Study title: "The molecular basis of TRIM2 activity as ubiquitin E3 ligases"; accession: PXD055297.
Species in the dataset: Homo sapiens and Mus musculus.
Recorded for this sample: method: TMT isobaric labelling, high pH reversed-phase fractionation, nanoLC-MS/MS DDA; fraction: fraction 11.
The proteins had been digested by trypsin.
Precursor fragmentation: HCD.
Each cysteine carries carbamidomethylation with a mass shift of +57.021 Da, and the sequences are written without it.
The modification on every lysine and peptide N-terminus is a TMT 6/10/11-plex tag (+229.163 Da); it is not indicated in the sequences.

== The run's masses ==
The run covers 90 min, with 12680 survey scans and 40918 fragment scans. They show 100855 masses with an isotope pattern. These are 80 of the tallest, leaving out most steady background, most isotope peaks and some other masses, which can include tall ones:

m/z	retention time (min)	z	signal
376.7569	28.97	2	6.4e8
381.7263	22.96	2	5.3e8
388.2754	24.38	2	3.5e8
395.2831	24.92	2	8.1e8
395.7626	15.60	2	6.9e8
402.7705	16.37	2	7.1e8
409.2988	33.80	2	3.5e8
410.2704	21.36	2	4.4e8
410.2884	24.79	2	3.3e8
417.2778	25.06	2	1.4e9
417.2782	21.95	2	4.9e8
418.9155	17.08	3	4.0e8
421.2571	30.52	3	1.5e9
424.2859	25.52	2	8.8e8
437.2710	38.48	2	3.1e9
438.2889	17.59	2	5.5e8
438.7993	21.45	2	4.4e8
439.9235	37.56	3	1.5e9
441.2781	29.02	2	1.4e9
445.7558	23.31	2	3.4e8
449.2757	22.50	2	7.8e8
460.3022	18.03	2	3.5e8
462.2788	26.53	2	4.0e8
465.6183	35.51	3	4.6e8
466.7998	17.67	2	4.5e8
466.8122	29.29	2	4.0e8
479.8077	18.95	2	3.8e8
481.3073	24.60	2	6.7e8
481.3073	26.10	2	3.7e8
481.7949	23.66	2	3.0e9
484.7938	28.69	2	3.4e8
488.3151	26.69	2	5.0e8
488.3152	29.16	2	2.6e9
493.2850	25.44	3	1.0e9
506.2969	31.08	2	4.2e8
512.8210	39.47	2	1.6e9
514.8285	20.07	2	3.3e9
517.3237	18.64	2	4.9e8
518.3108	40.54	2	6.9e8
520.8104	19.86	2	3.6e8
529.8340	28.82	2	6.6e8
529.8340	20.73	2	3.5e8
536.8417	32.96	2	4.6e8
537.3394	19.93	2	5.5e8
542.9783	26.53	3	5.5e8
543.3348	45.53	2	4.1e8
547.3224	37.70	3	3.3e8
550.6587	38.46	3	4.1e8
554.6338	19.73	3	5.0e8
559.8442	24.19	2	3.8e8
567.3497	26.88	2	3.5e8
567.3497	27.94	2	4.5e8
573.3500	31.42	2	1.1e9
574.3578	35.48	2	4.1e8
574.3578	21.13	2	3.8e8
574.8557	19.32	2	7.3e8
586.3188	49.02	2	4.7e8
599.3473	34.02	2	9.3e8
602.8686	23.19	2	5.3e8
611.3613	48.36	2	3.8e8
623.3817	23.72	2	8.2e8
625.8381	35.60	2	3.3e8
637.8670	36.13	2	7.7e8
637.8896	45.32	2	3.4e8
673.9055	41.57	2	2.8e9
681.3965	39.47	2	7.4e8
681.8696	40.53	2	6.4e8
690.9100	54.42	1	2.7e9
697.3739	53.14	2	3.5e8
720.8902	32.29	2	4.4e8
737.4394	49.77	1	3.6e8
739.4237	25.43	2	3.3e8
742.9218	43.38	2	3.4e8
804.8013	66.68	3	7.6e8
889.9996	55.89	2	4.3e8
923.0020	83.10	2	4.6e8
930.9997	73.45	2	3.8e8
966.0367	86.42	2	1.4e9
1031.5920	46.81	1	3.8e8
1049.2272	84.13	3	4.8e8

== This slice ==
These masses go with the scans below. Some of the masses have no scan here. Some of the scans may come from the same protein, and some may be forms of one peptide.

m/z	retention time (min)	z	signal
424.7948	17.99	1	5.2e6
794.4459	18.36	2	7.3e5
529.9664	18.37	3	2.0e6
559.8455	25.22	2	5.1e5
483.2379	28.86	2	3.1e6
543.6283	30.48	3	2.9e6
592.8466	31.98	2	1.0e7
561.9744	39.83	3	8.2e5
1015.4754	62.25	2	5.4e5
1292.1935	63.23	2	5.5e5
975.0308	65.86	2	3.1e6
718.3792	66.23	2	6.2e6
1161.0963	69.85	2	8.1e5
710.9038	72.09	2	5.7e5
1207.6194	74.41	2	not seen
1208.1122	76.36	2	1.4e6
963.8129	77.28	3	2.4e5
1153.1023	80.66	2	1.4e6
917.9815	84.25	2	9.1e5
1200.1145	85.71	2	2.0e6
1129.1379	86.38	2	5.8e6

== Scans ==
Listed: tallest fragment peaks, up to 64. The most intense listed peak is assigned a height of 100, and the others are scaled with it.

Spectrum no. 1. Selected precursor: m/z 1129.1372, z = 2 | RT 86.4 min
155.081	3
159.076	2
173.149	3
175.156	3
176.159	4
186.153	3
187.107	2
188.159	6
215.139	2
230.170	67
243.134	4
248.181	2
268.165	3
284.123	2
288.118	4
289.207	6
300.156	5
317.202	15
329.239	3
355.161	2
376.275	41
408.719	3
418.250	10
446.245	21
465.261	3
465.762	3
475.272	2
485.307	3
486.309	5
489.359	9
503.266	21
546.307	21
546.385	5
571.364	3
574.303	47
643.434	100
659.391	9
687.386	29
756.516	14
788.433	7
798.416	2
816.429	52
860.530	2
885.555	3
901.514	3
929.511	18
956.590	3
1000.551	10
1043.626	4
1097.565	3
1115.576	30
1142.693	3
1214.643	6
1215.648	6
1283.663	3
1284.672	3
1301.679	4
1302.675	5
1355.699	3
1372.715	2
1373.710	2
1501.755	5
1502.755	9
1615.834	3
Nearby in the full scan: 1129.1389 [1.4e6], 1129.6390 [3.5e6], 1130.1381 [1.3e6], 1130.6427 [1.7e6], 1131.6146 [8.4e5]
Top candidate: SEGALELADVSAELPGLK - very strong, 99%
Marked peaks: 155.081 = internal-PG, 159.076 = internal-SA, 187.107 = internal-VS, 215.139 = internal-LE-CO, 230.170 = tag ion, 243.134 = internal-LE, 268.165 = internal-LPG, 288.118 = internal-SAE, 289.207 = a1, 300.156 = internal-LAD, 317.202 = b1, 376.275 = y1, 418.250 = a2, 446.245 = b2, 475.272 = a3, 489.359 = y2, 503.266 = b3, 546.307 = a4, 546.385 = y3, 574.303 = b4, 643.434 = y4, 659.391 = a5, 687.386 = b5, 756.516 = y5, 788.433 = a6, 798.416 = b6-H2O, 816.429 = b6, 885.555 = y6, 901.514 = a7, 929.511 = b7, 956.590 = y7, 1000.551 = b8, 1043.626 = y8, 1097.565 = b9-H2O, 1115.576 = b9, 1142.693 = y9, 1214.643 = b10, 1215.648 = b10 M+1, 1283.663 = b11-H2O, 1284.672 = b11-H2O M+1, 1301.679 = b11, 1302.675 = b11 M+1, 1372.715 = b12, 1373.710 = b12 M+1, 1501.755 = b13, 1502.755 = b13 M+1

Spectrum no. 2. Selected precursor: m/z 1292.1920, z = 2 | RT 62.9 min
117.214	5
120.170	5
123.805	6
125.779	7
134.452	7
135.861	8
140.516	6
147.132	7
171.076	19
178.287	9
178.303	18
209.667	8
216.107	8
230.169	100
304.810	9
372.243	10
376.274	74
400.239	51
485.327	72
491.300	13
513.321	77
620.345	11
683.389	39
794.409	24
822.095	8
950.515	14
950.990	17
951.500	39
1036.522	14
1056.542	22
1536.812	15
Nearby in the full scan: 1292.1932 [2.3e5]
Top candidate: no confident match

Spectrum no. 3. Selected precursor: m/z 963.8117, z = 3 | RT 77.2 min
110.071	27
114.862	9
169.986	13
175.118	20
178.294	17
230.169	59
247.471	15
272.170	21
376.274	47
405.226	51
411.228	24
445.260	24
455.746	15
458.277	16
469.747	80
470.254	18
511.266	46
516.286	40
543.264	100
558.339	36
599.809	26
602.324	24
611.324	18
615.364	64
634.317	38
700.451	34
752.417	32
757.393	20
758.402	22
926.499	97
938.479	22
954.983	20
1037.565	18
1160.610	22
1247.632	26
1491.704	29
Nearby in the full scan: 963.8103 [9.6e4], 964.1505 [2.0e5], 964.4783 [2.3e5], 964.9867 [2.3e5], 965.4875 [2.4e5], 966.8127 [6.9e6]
Top candidate: SGALGHGEM(+15.99)LSLDESSFPALELNNR - very strong, 99%
Marked peaks: 110.071 = immonium H, 175.118 = y1, 230.169 = tag ion, 405.226 = b7(2+), 445.260 = b3, 469.747 = b8(2+), 516.286 = y4, 543.264 = b9(2+), 558.339 = b4, 599.809 = b10(2+), 615.364 = b5, 634.317 = b11-H2O(2+), 752.417 = b6, 758.402 = y6, 926.499 = y8, 938.479 = b8, 1160.610 = y10, 1247.632 = y11, 1491.704 = y13

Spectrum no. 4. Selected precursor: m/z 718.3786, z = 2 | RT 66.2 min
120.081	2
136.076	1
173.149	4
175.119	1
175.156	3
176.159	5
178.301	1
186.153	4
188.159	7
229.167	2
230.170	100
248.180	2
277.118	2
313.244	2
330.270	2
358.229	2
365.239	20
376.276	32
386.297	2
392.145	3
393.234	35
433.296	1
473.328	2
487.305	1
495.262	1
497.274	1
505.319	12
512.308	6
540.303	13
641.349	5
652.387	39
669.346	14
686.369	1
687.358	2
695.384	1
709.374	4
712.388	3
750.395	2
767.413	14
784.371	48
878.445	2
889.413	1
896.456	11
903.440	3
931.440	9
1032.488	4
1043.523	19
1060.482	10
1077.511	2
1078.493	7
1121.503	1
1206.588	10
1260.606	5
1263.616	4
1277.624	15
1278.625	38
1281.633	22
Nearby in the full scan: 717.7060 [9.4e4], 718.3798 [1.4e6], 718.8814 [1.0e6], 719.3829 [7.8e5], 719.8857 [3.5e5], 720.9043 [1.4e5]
Top candidate: YFEDFEK - very strong, 99%
Marked peaks: 120.081 = immonium F, 136.076 = immonium Y, 230.170 = tag ion, 277.118 = internal-FE, 365.239 = a1, 376.276 = y1, 392.145 = internal-FED, 393.234 = b1, 487.305 = y2-H2O, 505.319 = y2, 512.308 = a2, 540.303 = b2, 641.349 = a3, 652.387 = y3, 669.346 = b3, 709.374 = prec-H2O(2+), 750.395 = y4-NH3, 767.413 = y4, 784.371 = b4, 878.445 = y5-H2O, 896.456 = y5, 903.440 = a5, 931.440 = b5, 1032.488 = a6, 1043.523 = y6, 1060.482 = b6

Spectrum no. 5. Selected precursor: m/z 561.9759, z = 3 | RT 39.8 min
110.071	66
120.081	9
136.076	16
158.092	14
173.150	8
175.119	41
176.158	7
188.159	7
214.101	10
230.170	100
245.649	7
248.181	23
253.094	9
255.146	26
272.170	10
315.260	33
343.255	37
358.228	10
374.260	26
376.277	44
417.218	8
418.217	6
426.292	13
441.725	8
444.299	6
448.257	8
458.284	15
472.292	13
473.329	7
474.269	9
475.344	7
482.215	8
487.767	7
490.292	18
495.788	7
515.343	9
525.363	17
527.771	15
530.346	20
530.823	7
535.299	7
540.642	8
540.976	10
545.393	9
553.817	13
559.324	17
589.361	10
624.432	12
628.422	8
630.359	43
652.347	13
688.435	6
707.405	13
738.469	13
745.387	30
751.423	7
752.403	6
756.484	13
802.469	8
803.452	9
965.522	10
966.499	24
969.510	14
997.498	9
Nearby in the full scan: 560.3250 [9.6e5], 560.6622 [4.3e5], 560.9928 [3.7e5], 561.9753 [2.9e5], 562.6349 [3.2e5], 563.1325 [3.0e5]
Top candidate: IM(+15.99)VVNHDASSIPR - very strong, 99%
Marked peaks: 110.071 = immonium H, 158.092 = y1-NH3, 175.119 = y1, 230.170 = tag ion, 255.146 = y2-NH3, 272.170 = y2, 315.260 = a1, 343.255 = b1, 426.292 = b2-CH4SO, 441.725 = y8(2+), 472.292 = y4, 490.292 = b2, 525.363 = b3-CH4SO, 527.771 = b7(2+), 540.642 = prec-CH4SO(3+), 540.976 = prec-CH4SO(3+) M+1, 559.324 = y5, 589.361 = b3, 624.432 = b4-CH4SO, 630.359 = y6, 688.435 = b4, 738.469 = b5-CH4SO, 745.387 = y7, 802.469 = b5

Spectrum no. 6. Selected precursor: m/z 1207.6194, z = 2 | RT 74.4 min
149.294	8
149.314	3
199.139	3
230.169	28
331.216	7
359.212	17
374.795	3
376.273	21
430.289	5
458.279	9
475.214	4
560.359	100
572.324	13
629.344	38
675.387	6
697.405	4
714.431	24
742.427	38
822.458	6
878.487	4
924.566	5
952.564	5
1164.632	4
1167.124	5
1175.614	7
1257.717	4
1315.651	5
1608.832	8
Top candidate: EVNGLPIM(+15.99)ESNYFDPSK - very strong, 99%
Marked peaks: 230.169 = tag ion, 331.216 = a1, 359.212 = b1, 376.273 = y1, 430.289 = a2, 458.279 = b2, 560.359 = y3, 572.324 = b3, 629.344 = b4, 675.387 = y4, 714.431 = a5, 742.427 = b5, 822.458 = y5, 924.566 = a7, 952.564 = b7, 1175.614 = prec-CH4SO(2+)

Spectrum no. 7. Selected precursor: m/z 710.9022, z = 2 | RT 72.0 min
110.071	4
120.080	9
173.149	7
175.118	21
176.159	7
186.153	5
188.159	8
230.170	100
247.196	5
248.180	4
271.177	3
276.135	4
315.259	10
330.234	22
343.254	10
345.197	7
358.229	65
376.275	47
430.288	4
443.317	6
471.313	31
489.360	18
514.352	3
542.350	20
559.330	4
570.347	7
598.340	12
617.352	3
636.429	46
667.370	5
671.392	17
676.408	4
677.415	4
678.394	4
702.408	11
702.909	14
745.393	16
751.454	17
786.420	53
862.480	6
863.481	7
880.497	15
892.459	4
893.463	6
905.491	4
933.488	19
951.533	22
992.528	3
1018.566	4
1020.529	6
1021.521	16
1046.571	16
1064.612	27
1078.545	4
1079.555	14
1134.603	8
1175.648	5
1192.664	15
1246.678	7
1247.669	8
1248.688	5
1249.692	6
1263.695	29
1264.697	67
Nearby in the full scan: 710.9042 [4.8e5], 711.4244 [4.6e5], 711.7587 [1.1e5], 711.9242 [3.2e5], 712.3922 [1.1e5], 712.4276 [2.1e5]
Top candidate: LSEGEFQLIR - strong, 90%
Marked peaks: 120.080 = immonium F, 175.118 = y1, 230.170 = tag ion, 271.177 = y2-NH3, 315.259 = a1, 343.254 = b1, 430.288 = b2, 559.330 = b3, 598.340 = b4-H2O, 676.408 = y5, 745.393 = b5, 862.480 = y7, 892.459 = b6, 992.528 = a7, 1020.529 = b7, 1078.545 = y9, 1246.678 = b9

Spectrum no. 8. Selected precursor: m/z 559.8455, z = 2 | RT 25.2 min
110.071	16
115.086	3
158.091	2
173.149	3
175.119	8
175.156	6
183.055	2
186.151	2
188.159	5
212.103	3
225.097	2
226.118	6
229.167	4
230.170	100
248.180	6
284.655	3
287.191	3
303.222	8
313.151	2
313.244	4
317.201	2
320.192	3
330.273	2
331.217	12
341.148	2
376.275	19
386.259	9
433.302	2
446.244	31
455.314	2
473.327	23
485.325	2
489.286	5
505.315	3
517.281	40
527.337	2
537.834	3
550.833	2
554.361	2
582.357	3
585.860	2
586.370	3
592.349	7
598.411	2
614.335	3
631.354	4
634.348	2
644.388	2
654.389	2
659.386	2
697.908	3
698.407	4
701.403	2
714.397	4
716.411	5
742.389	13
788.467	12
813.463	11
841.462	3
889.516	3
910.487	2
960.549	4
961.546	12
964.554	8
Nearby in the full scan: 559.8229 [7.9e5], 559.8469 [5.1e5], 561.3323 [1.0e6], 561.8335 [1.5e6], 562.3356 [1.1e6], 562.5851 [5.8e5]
Top candidate: none found

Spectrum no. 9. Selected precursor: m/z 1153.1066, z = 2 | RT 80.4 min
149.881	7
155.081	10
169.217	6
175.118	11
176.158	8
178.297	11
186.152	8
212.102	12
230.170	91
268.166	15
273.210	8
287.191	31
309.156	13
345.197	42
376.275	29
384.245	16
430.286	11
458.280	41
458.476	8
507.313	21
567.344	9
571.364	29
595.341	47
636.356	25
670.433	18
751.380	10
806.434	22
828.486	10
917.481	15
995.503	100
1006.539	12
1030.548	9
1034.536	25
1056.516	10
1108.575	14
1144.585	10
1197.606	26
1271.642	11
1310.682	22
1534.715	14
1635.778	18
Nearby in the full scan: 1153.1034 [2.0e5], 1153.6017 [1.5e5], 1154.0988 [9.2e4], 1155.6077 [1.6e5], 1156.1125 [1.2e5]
Top candidate: GPPNPNVEYIPFDEMK - strong, 90%
Marked peaks: 212.102 = internal-PN, 230.170 = tag ion, 287.191 = b1, 309.156 = internal-PPN, 376.275 = y1, 384.245 = b2, 507.313 = y2, 567.344 = a4, 595.341 = b4, 636.356 = y3, 751.380 = y4, 806.434 = b6, 995.503 = y6, 1034.536 = b8, 1108.575 = y7, 1144.585 = prec-NH3(2+), 1197.606 = b9, 1271.642 = y8, 1310.682 = b10

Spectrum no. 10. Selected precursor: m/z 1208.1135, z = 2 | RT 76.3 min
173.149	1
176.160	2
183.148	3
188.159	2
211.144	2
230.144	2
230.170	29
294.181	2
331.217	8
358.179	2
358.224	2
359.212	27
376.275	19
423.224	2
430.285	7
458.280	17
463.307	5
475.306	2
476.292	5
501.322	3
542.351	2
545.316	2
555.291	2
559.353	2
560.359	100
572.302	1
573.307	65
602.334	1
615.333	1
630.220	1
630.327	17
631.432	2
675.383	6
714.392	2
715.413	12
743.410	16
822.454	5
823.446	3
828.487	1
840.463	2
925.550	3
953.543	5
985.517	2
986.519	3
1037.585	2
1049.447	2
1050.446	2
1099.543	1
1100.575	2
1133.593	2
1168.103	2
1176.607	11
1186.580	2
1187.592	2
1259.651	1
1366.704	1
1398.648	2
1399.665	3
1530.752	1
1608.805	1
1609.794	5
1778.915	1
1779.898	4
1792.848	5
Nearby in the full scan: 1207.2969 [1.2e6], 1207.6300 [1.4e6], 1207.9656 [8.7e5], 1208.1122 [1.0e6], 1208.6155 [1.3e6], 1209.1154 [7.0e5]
Relative to scan 6, the neutral mass is about 0.99 Da heavier. The peaks in common include that scan's b1, b2, y1, y3, y4 and y5. Moved by the same mass: scan 6's b3 to 573.307, b4 to 630.327, b5 to 743.410, b7 to 953.543.
Top candidate: EVN(+0.98)GLPIM(+15.99)ESNYFDPSK - very strong, 99%
Marked peaks: 183.148 = internal-LP-CO, 211.144 = internal-LP, 230.170 = tag ion, 331.217 = a1, 358.179 = internal-PIM(+15.99), 359.212 = b1, 376.275 = y1, 430.285 = a2, 458.280 = b2, 463.307 = y2, 542.351 = y3-H2O, 545.316 = a3, 555.291 = b3-H2O, 560.359 = y3, 573.307 = b3, 602.334 = a4, 630.327 = b4, 675.383 = y4, 715.413 = a5, 743.410 = b5, 822.454 = y5, 840.463 = b6, 925.550 = a7, 953.543 = b7, 985.517 = y6, 1100.575 = b8, 1186.580 = y8, 1187.592 = y8 M+1, 1366.704 = b11-CH4SO, 1608.805 = y12-CH4SO, 1778.915 = y14-CH4SO

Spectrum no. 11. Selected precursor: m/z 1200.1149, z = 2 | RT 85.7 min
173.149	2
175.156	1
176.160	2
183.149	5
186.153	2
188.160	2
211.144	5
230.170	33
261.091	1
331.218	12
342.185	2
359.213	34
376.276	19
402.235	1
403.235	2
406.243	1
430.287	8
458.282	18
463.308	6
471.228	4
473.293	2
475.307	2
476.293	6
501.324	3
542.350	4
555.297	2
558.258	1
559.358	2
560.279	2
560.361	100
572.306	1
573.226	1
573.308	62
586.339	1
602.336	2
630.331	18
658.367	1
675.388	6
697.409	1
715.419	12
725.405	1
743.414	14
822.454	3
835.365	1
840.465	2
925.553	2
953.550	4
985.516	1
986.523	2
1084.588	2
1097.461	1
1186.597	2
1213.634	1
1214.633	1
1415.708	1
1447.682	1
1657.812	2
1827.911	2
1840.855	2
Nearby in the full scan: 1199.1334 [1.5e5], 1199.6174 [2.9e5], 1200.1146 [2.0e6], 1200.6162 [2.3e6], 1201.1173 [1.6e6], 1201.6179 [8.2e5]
Compared with scan 10, this peptide measures about 16.00 Da lighter. Recurring here: scan 10's b7, y1, y2, y3, y4, y5, y6 and y8. Shifted by that mass: scan 10's b8 to 1084.588.
Top candidate: EVN(+0.98)GLPIMESNYFDPSK - very strong, 99%
Marked peaks: 183.149 = internal-LP-CO, 211.144 = internal-LP, 230.170 = tag ion, 261.091 = internal-ME, 331.218 = a1, 342.185 = internal-PIM, 359.213 = b1, 376.276 = y1, 430.287 = a2, 458.282 = b2, 463.308 = y2, 471.228 = internal-PIME, 542.350 = y3-H2O, 555.297 = b3-H2O, 558.258 = internal-PIMES, 560.361 = y3, 573.308 = b3, 602.336 = a4, 630.331 = b4, 658.367 = y4-NH3, 675.388 = y4, 715.419 = a5, 725.405 = b5-H2O, 743.414 = b5, 822.454 = y5, 840.465 = b6, 925.553 = a7, 953.550 = b7, 985.516 = y6, 986.523 = y6 M+1, 1084.588 = b8, 1186.597 = y8, 1213.634 = b9, 1214.633 = b9 M+1

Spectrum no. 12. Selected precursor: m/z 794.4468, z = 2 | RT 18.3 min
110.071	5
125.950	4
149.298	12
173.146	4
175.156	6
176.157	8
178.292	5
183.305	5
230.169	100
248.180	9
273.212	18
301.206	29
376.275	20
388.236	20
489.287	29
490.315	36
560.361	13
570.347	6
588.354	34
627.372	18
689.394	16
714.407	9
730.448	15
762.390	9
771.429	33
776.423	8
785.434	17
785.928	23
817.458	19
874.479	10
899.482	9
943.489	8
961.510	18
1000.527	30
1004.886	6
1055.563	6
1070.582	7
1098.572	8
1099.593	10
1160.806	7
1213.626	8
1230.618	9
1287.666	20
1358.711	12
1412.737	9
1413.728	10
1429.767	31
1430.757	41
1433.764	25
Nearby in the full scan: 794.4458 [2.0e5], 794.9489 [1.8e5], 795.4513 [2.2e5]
Top candidate: ASTVTQGSHNK - very strong, 99%
Marked peaks: 110.071 = immonium H, 230.169 = tag ion, 273.212 = a1, 301.206 = b1, 376.275 = y1, 388.236 = b2, 489.287 = b3, 490.315 = y2, 560.361 = a4, 570.347 = b4-H2O, 588.354 = b4, 627.372 = y3, 689.394 = b5, 714.407 = y4, 771.429 = y5, 785.434 = prec-H2O(2+), 785.928 = prec-NH3(2+), 817.458 = b6, 874.479 = b7, 899.482 = y6, 943.489 = b8-H2O, 961.510 = b8, 1000.527 = y7, 1098.572 = b9, 1099.593 = y8, 1287.666 = y10

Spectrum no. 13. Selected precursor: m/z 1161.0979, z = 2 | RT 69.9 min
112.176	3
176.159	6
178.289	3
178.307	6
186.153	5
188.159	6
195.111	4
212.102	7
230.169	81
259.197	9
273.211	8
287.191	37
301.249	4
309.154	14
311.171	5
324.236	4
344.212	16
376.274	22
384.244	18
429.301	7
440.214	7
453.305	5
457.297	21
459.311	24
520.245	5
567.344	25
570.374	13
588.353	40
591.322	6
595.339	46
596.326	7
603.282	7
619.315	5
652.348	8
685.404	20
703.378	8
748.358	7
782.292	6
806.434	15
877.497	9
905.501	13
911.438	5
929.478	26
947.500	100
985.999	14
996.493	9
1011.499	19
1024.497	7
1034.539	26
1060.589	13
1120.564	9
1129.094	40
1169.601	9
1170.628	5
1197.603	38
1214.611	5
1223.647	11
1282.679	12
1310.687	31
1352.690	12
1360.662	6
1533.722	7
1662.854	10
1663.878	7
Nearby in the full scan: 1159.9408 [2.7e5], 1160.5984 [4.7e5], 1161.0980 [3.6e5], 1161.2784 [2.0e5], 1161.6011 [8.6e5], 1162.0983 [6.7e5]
Compared with scan 9, the neutral mass is about 15.98 Da heavier. Shared peaks include that scan's b1, b2, b4, b6, b8, b9, b10 and y1. Shifted by that mass: that scan's y3 to 652.348, y6 to 1011.499.
Top candidate: GPPNPNVEYIPFDEM(+15.99)K - very strong, 99%
Marked peaks: 230.169 = tag ion, 259.197 = a1, 287.191 = b1, 309.154 = internal-PPN, 311.171 = internal-PNV, 376.274 = y1, 384.244 = b2, 440.214 = internal-PNVE, 453.305 = a3, 459.311 = y2-CH4SO, 567.344 = a4, 588.353 = y3-CH4SO, 595.339 = b4, 619.315 = internal-PPNPNV, 652.348 = y3, 703.378 = y4-CH4SO, 806.434 = b6, 905.501 = b7, 947.500 = y6-CH4SO, 1011.499 = y6, 1034.539 = b8, 1060.589 = y7-CH4SO, 1129.094 = prec-CH4SO(2+), 1197.603 = b9, 1223.647 = y8-CH4SO, 1310.687 = b10, 1352.690 = y9-CH4SO, 1662.854 = y12-CH4SO

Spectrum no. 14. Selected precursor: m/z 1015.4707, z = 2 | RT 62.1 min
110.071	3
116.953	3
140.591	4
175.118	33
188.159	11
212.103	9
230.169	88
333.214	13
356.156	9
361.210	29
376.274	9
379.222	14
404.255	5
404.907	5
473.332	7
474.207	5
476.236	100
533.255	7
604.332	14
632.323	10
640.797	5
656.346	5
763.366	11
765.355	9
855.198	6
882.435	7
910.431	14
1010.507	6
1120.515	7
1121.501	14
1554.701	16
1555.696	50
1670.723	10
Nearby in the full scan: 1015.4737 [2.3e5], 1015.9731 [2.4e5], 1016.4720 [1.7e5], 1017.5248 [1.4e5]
Top candidate: MN(+0.98)GVMFPGNSPNYTDR - very strong, 99%
Marked peaks: 175.118 = y1, 212.103 = internal-PN, 230.169 = tag ion, 333.214 = a1, 356.156 = internal-PGNS, 361.210 = b1, 476.236 = b2, 533.255 = b3, 604.332 = a4, 632.323 = b4, 763.366 = b5, 765.355 = y6, 882.435 = a6, 910.431 = b6, 1120.515 = y10, 1554.701 = y14

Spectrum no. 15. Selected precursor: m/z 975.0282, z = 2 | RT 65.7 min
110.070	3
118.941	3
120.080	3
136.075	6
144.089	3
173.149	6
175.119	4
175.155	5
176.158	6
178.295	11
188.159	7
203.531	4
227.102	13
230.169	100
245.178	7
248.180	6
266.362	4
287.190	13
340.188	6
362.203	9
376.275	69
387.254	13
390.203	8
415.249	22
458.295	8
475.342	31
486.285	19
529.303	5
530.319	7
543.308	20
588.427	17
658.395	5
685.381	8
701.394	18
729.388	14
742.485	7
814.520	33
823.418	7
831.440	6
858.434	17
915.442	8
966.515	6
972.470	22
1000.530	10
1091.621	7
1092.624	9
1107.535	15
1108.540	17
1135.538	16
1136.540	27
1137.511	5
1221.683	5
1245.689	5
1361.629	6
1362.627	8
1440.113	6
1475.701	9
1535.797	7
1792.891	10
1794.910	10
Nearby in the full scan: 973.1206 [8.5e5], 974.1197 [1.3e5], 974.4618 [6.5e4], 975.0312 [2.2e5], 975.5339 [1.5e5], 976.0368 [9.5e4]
Top candidate: GQAGWEGGYPEIVK - very strong, 99%
Marked peaks: 136.075 = immonium Y, 227.102 = internal-PE, 230.169 = tag ion, 287.190 = b1, 340.188 = internal-PEI, 376.275 = y1, 387.254 = a2, 415.249 = b2, 458.295 = a3, 475.342 = y2, 486.285 = b3, 543.308 = b4, 588.427 = y3, 701.394 = a5, 729.388 = b5, 814.520 = y5, 823.418 = y13-NH3(2+), 858.434 = b6, 915.442 = b7, 966.515 = prec-NH3(2+), 972.470 = b8, 1091.621 = y8, 1092.624 = y8 M+1, 1107.535 = a9, 1108.540 = a9 M+1, 1135.538 = b9, 1361.629 = b11, 1362.627 = b11 M+1

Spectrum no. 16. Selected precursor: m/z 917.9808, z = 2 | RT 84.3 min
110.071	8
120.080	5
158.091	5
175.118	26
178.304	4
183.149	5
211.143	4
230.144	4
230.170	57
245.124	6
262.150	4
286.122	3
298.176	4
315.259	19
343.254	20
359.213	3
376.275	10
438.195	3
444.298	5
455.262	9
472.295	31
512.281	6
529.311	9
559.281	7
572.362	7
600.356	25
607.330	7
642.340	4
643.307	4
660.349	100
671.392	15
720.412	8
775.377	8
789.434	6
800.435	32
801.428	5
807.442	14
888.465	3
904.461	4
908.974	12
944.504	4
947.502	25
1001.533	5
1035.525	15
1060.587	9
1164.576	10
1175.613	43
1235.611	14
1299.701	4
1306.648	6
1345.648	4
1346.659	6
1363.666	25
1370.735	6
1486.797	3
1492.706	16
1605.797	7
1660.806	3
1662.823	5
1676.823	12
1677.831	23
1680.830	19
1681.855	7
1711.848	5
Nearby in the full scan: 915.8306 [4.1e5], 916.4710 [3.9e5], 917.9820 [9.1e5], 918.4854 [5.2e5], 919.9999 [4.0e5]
Top candidate: LEQAEFIDMGPLSR - very strong, 99%
Marked peaks: 120.080 = immonium F, 158.091 = y1-NH3, 175.118 = y1, 183.149 = internal-PL-CO, 211.143 = internal-PL, 230.170 = tag ion, 245.124 = y2-NH3, 262.150 = y2, 286.122 = internal-MGP, 298.176 = internal-PLS, 315.259 = a1, 343.254 = b1, 444.298 = a2, 455.262 = y4-NH3, 472.295 = b2, 512.281 = y5-NH3, 529.311 = y5, 572.362 = a3, 600.356 = b3, 642.340 = y6-H2O, 660.349 = y6, 671.392 = b4, 775.377 = y7, 800.435 = b5, 888.465 = y8, 908.974 = prec-H2O(2+), 947.502 = b6, 1035.525 = y9, 1060.587 = b7, 1164.576 = y10, 1175.613 = b8, 1235.611 = y11, 1306.648 = b9, 1345.648 = b10-H2O, 1346.659 = b10-NH3, 1363.666 = b10, 1492.706 = y13
Apparently also in the isolation window: ETFLSHPPQDAANLESLIPSAER (3+), giving 559.281 = y5, 607.330 = b3, 720.412 = b4, 807.442 = b5, 944.504 = b6, 1370.735 = y13

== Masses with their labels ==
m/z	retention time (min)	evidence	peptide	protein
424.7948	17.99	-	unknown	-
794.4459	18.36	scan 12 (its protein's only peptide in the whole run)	ASTVTQGSHNK	Fzd3 (rests on one peptide)
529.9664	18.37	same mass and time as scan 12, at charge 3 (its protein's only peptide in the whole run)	ASTVTQGSHNK	Fzd3 (rests on one peptide)
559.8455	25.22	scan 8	unknown	-
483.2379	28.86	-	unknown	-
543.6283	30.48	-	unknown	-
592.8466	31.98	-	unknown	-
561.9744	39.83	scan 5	IM(+15.99)VVNHDASSIPR	Nsun2
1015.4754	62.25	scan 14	MN(+0.98)GVMFPGNSPNYTDR	Ppp4r2
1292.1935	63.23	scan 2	unknown	-
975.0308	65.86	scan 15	GQAGWEGGYPEIVK	Nsun2
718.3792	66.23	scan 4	YFEDFEK	Polb
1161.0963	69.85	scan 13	GPPNPNVEYIPFDEM(+15.99)K	Ppp4r2
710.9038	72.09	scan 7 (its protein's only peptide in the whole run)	LSEGEFQLIR	Oscp1 (rests on one peptide)
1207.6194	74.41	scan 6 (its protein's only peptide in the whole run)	EVNGLPIM(+15.99)ESNYFDPSK	Ndufb11 (rests on one peptide)
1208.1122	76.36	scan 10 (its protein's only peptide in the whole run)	EVN(+0.98)GLPIM(+15.99)ESNYFDPSK	Ndufb11 (rests on one peptide)
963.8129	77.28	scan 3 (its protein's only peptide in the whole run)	SGALGHGEM(+15.99)LSLDESSFPALELNNR	Sdk2 (rests on one peptide)
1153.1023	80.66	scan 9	GPPNPNVEYIPFDEMK	Ppp4r2
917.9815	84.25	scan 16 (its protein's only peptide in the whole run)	LEQAEFIDMGPLSR	Friend virus susceptibility 1 (Q3UT63) (rests on one peptide)
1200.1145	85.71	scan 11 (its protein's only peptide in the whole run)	EVN(+0.98)GLPIMESNYFDPSK	Ndufb11 (rests on one peptide)
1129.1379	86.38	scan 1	SEGALELADVSAELPGLK	Nsun2

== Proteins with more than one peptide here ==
- Scans 1, 5 and 15: 3 peptides of RNA cytosine C(5)-methyltransferase NSUN2 (Nsun2, Q1HFZ0). These scans cover residues 30-43, 236-248 and 339-356 of its 757 residues.
- Scans 9, 13 and 14: 2 peptides of Serine/threonine-protein phosphatase 4 regulatory subunit 2 (Ppp4r2, Q0VGB7). These scans cover residues 69-84 and 150-165 of its 417 residues.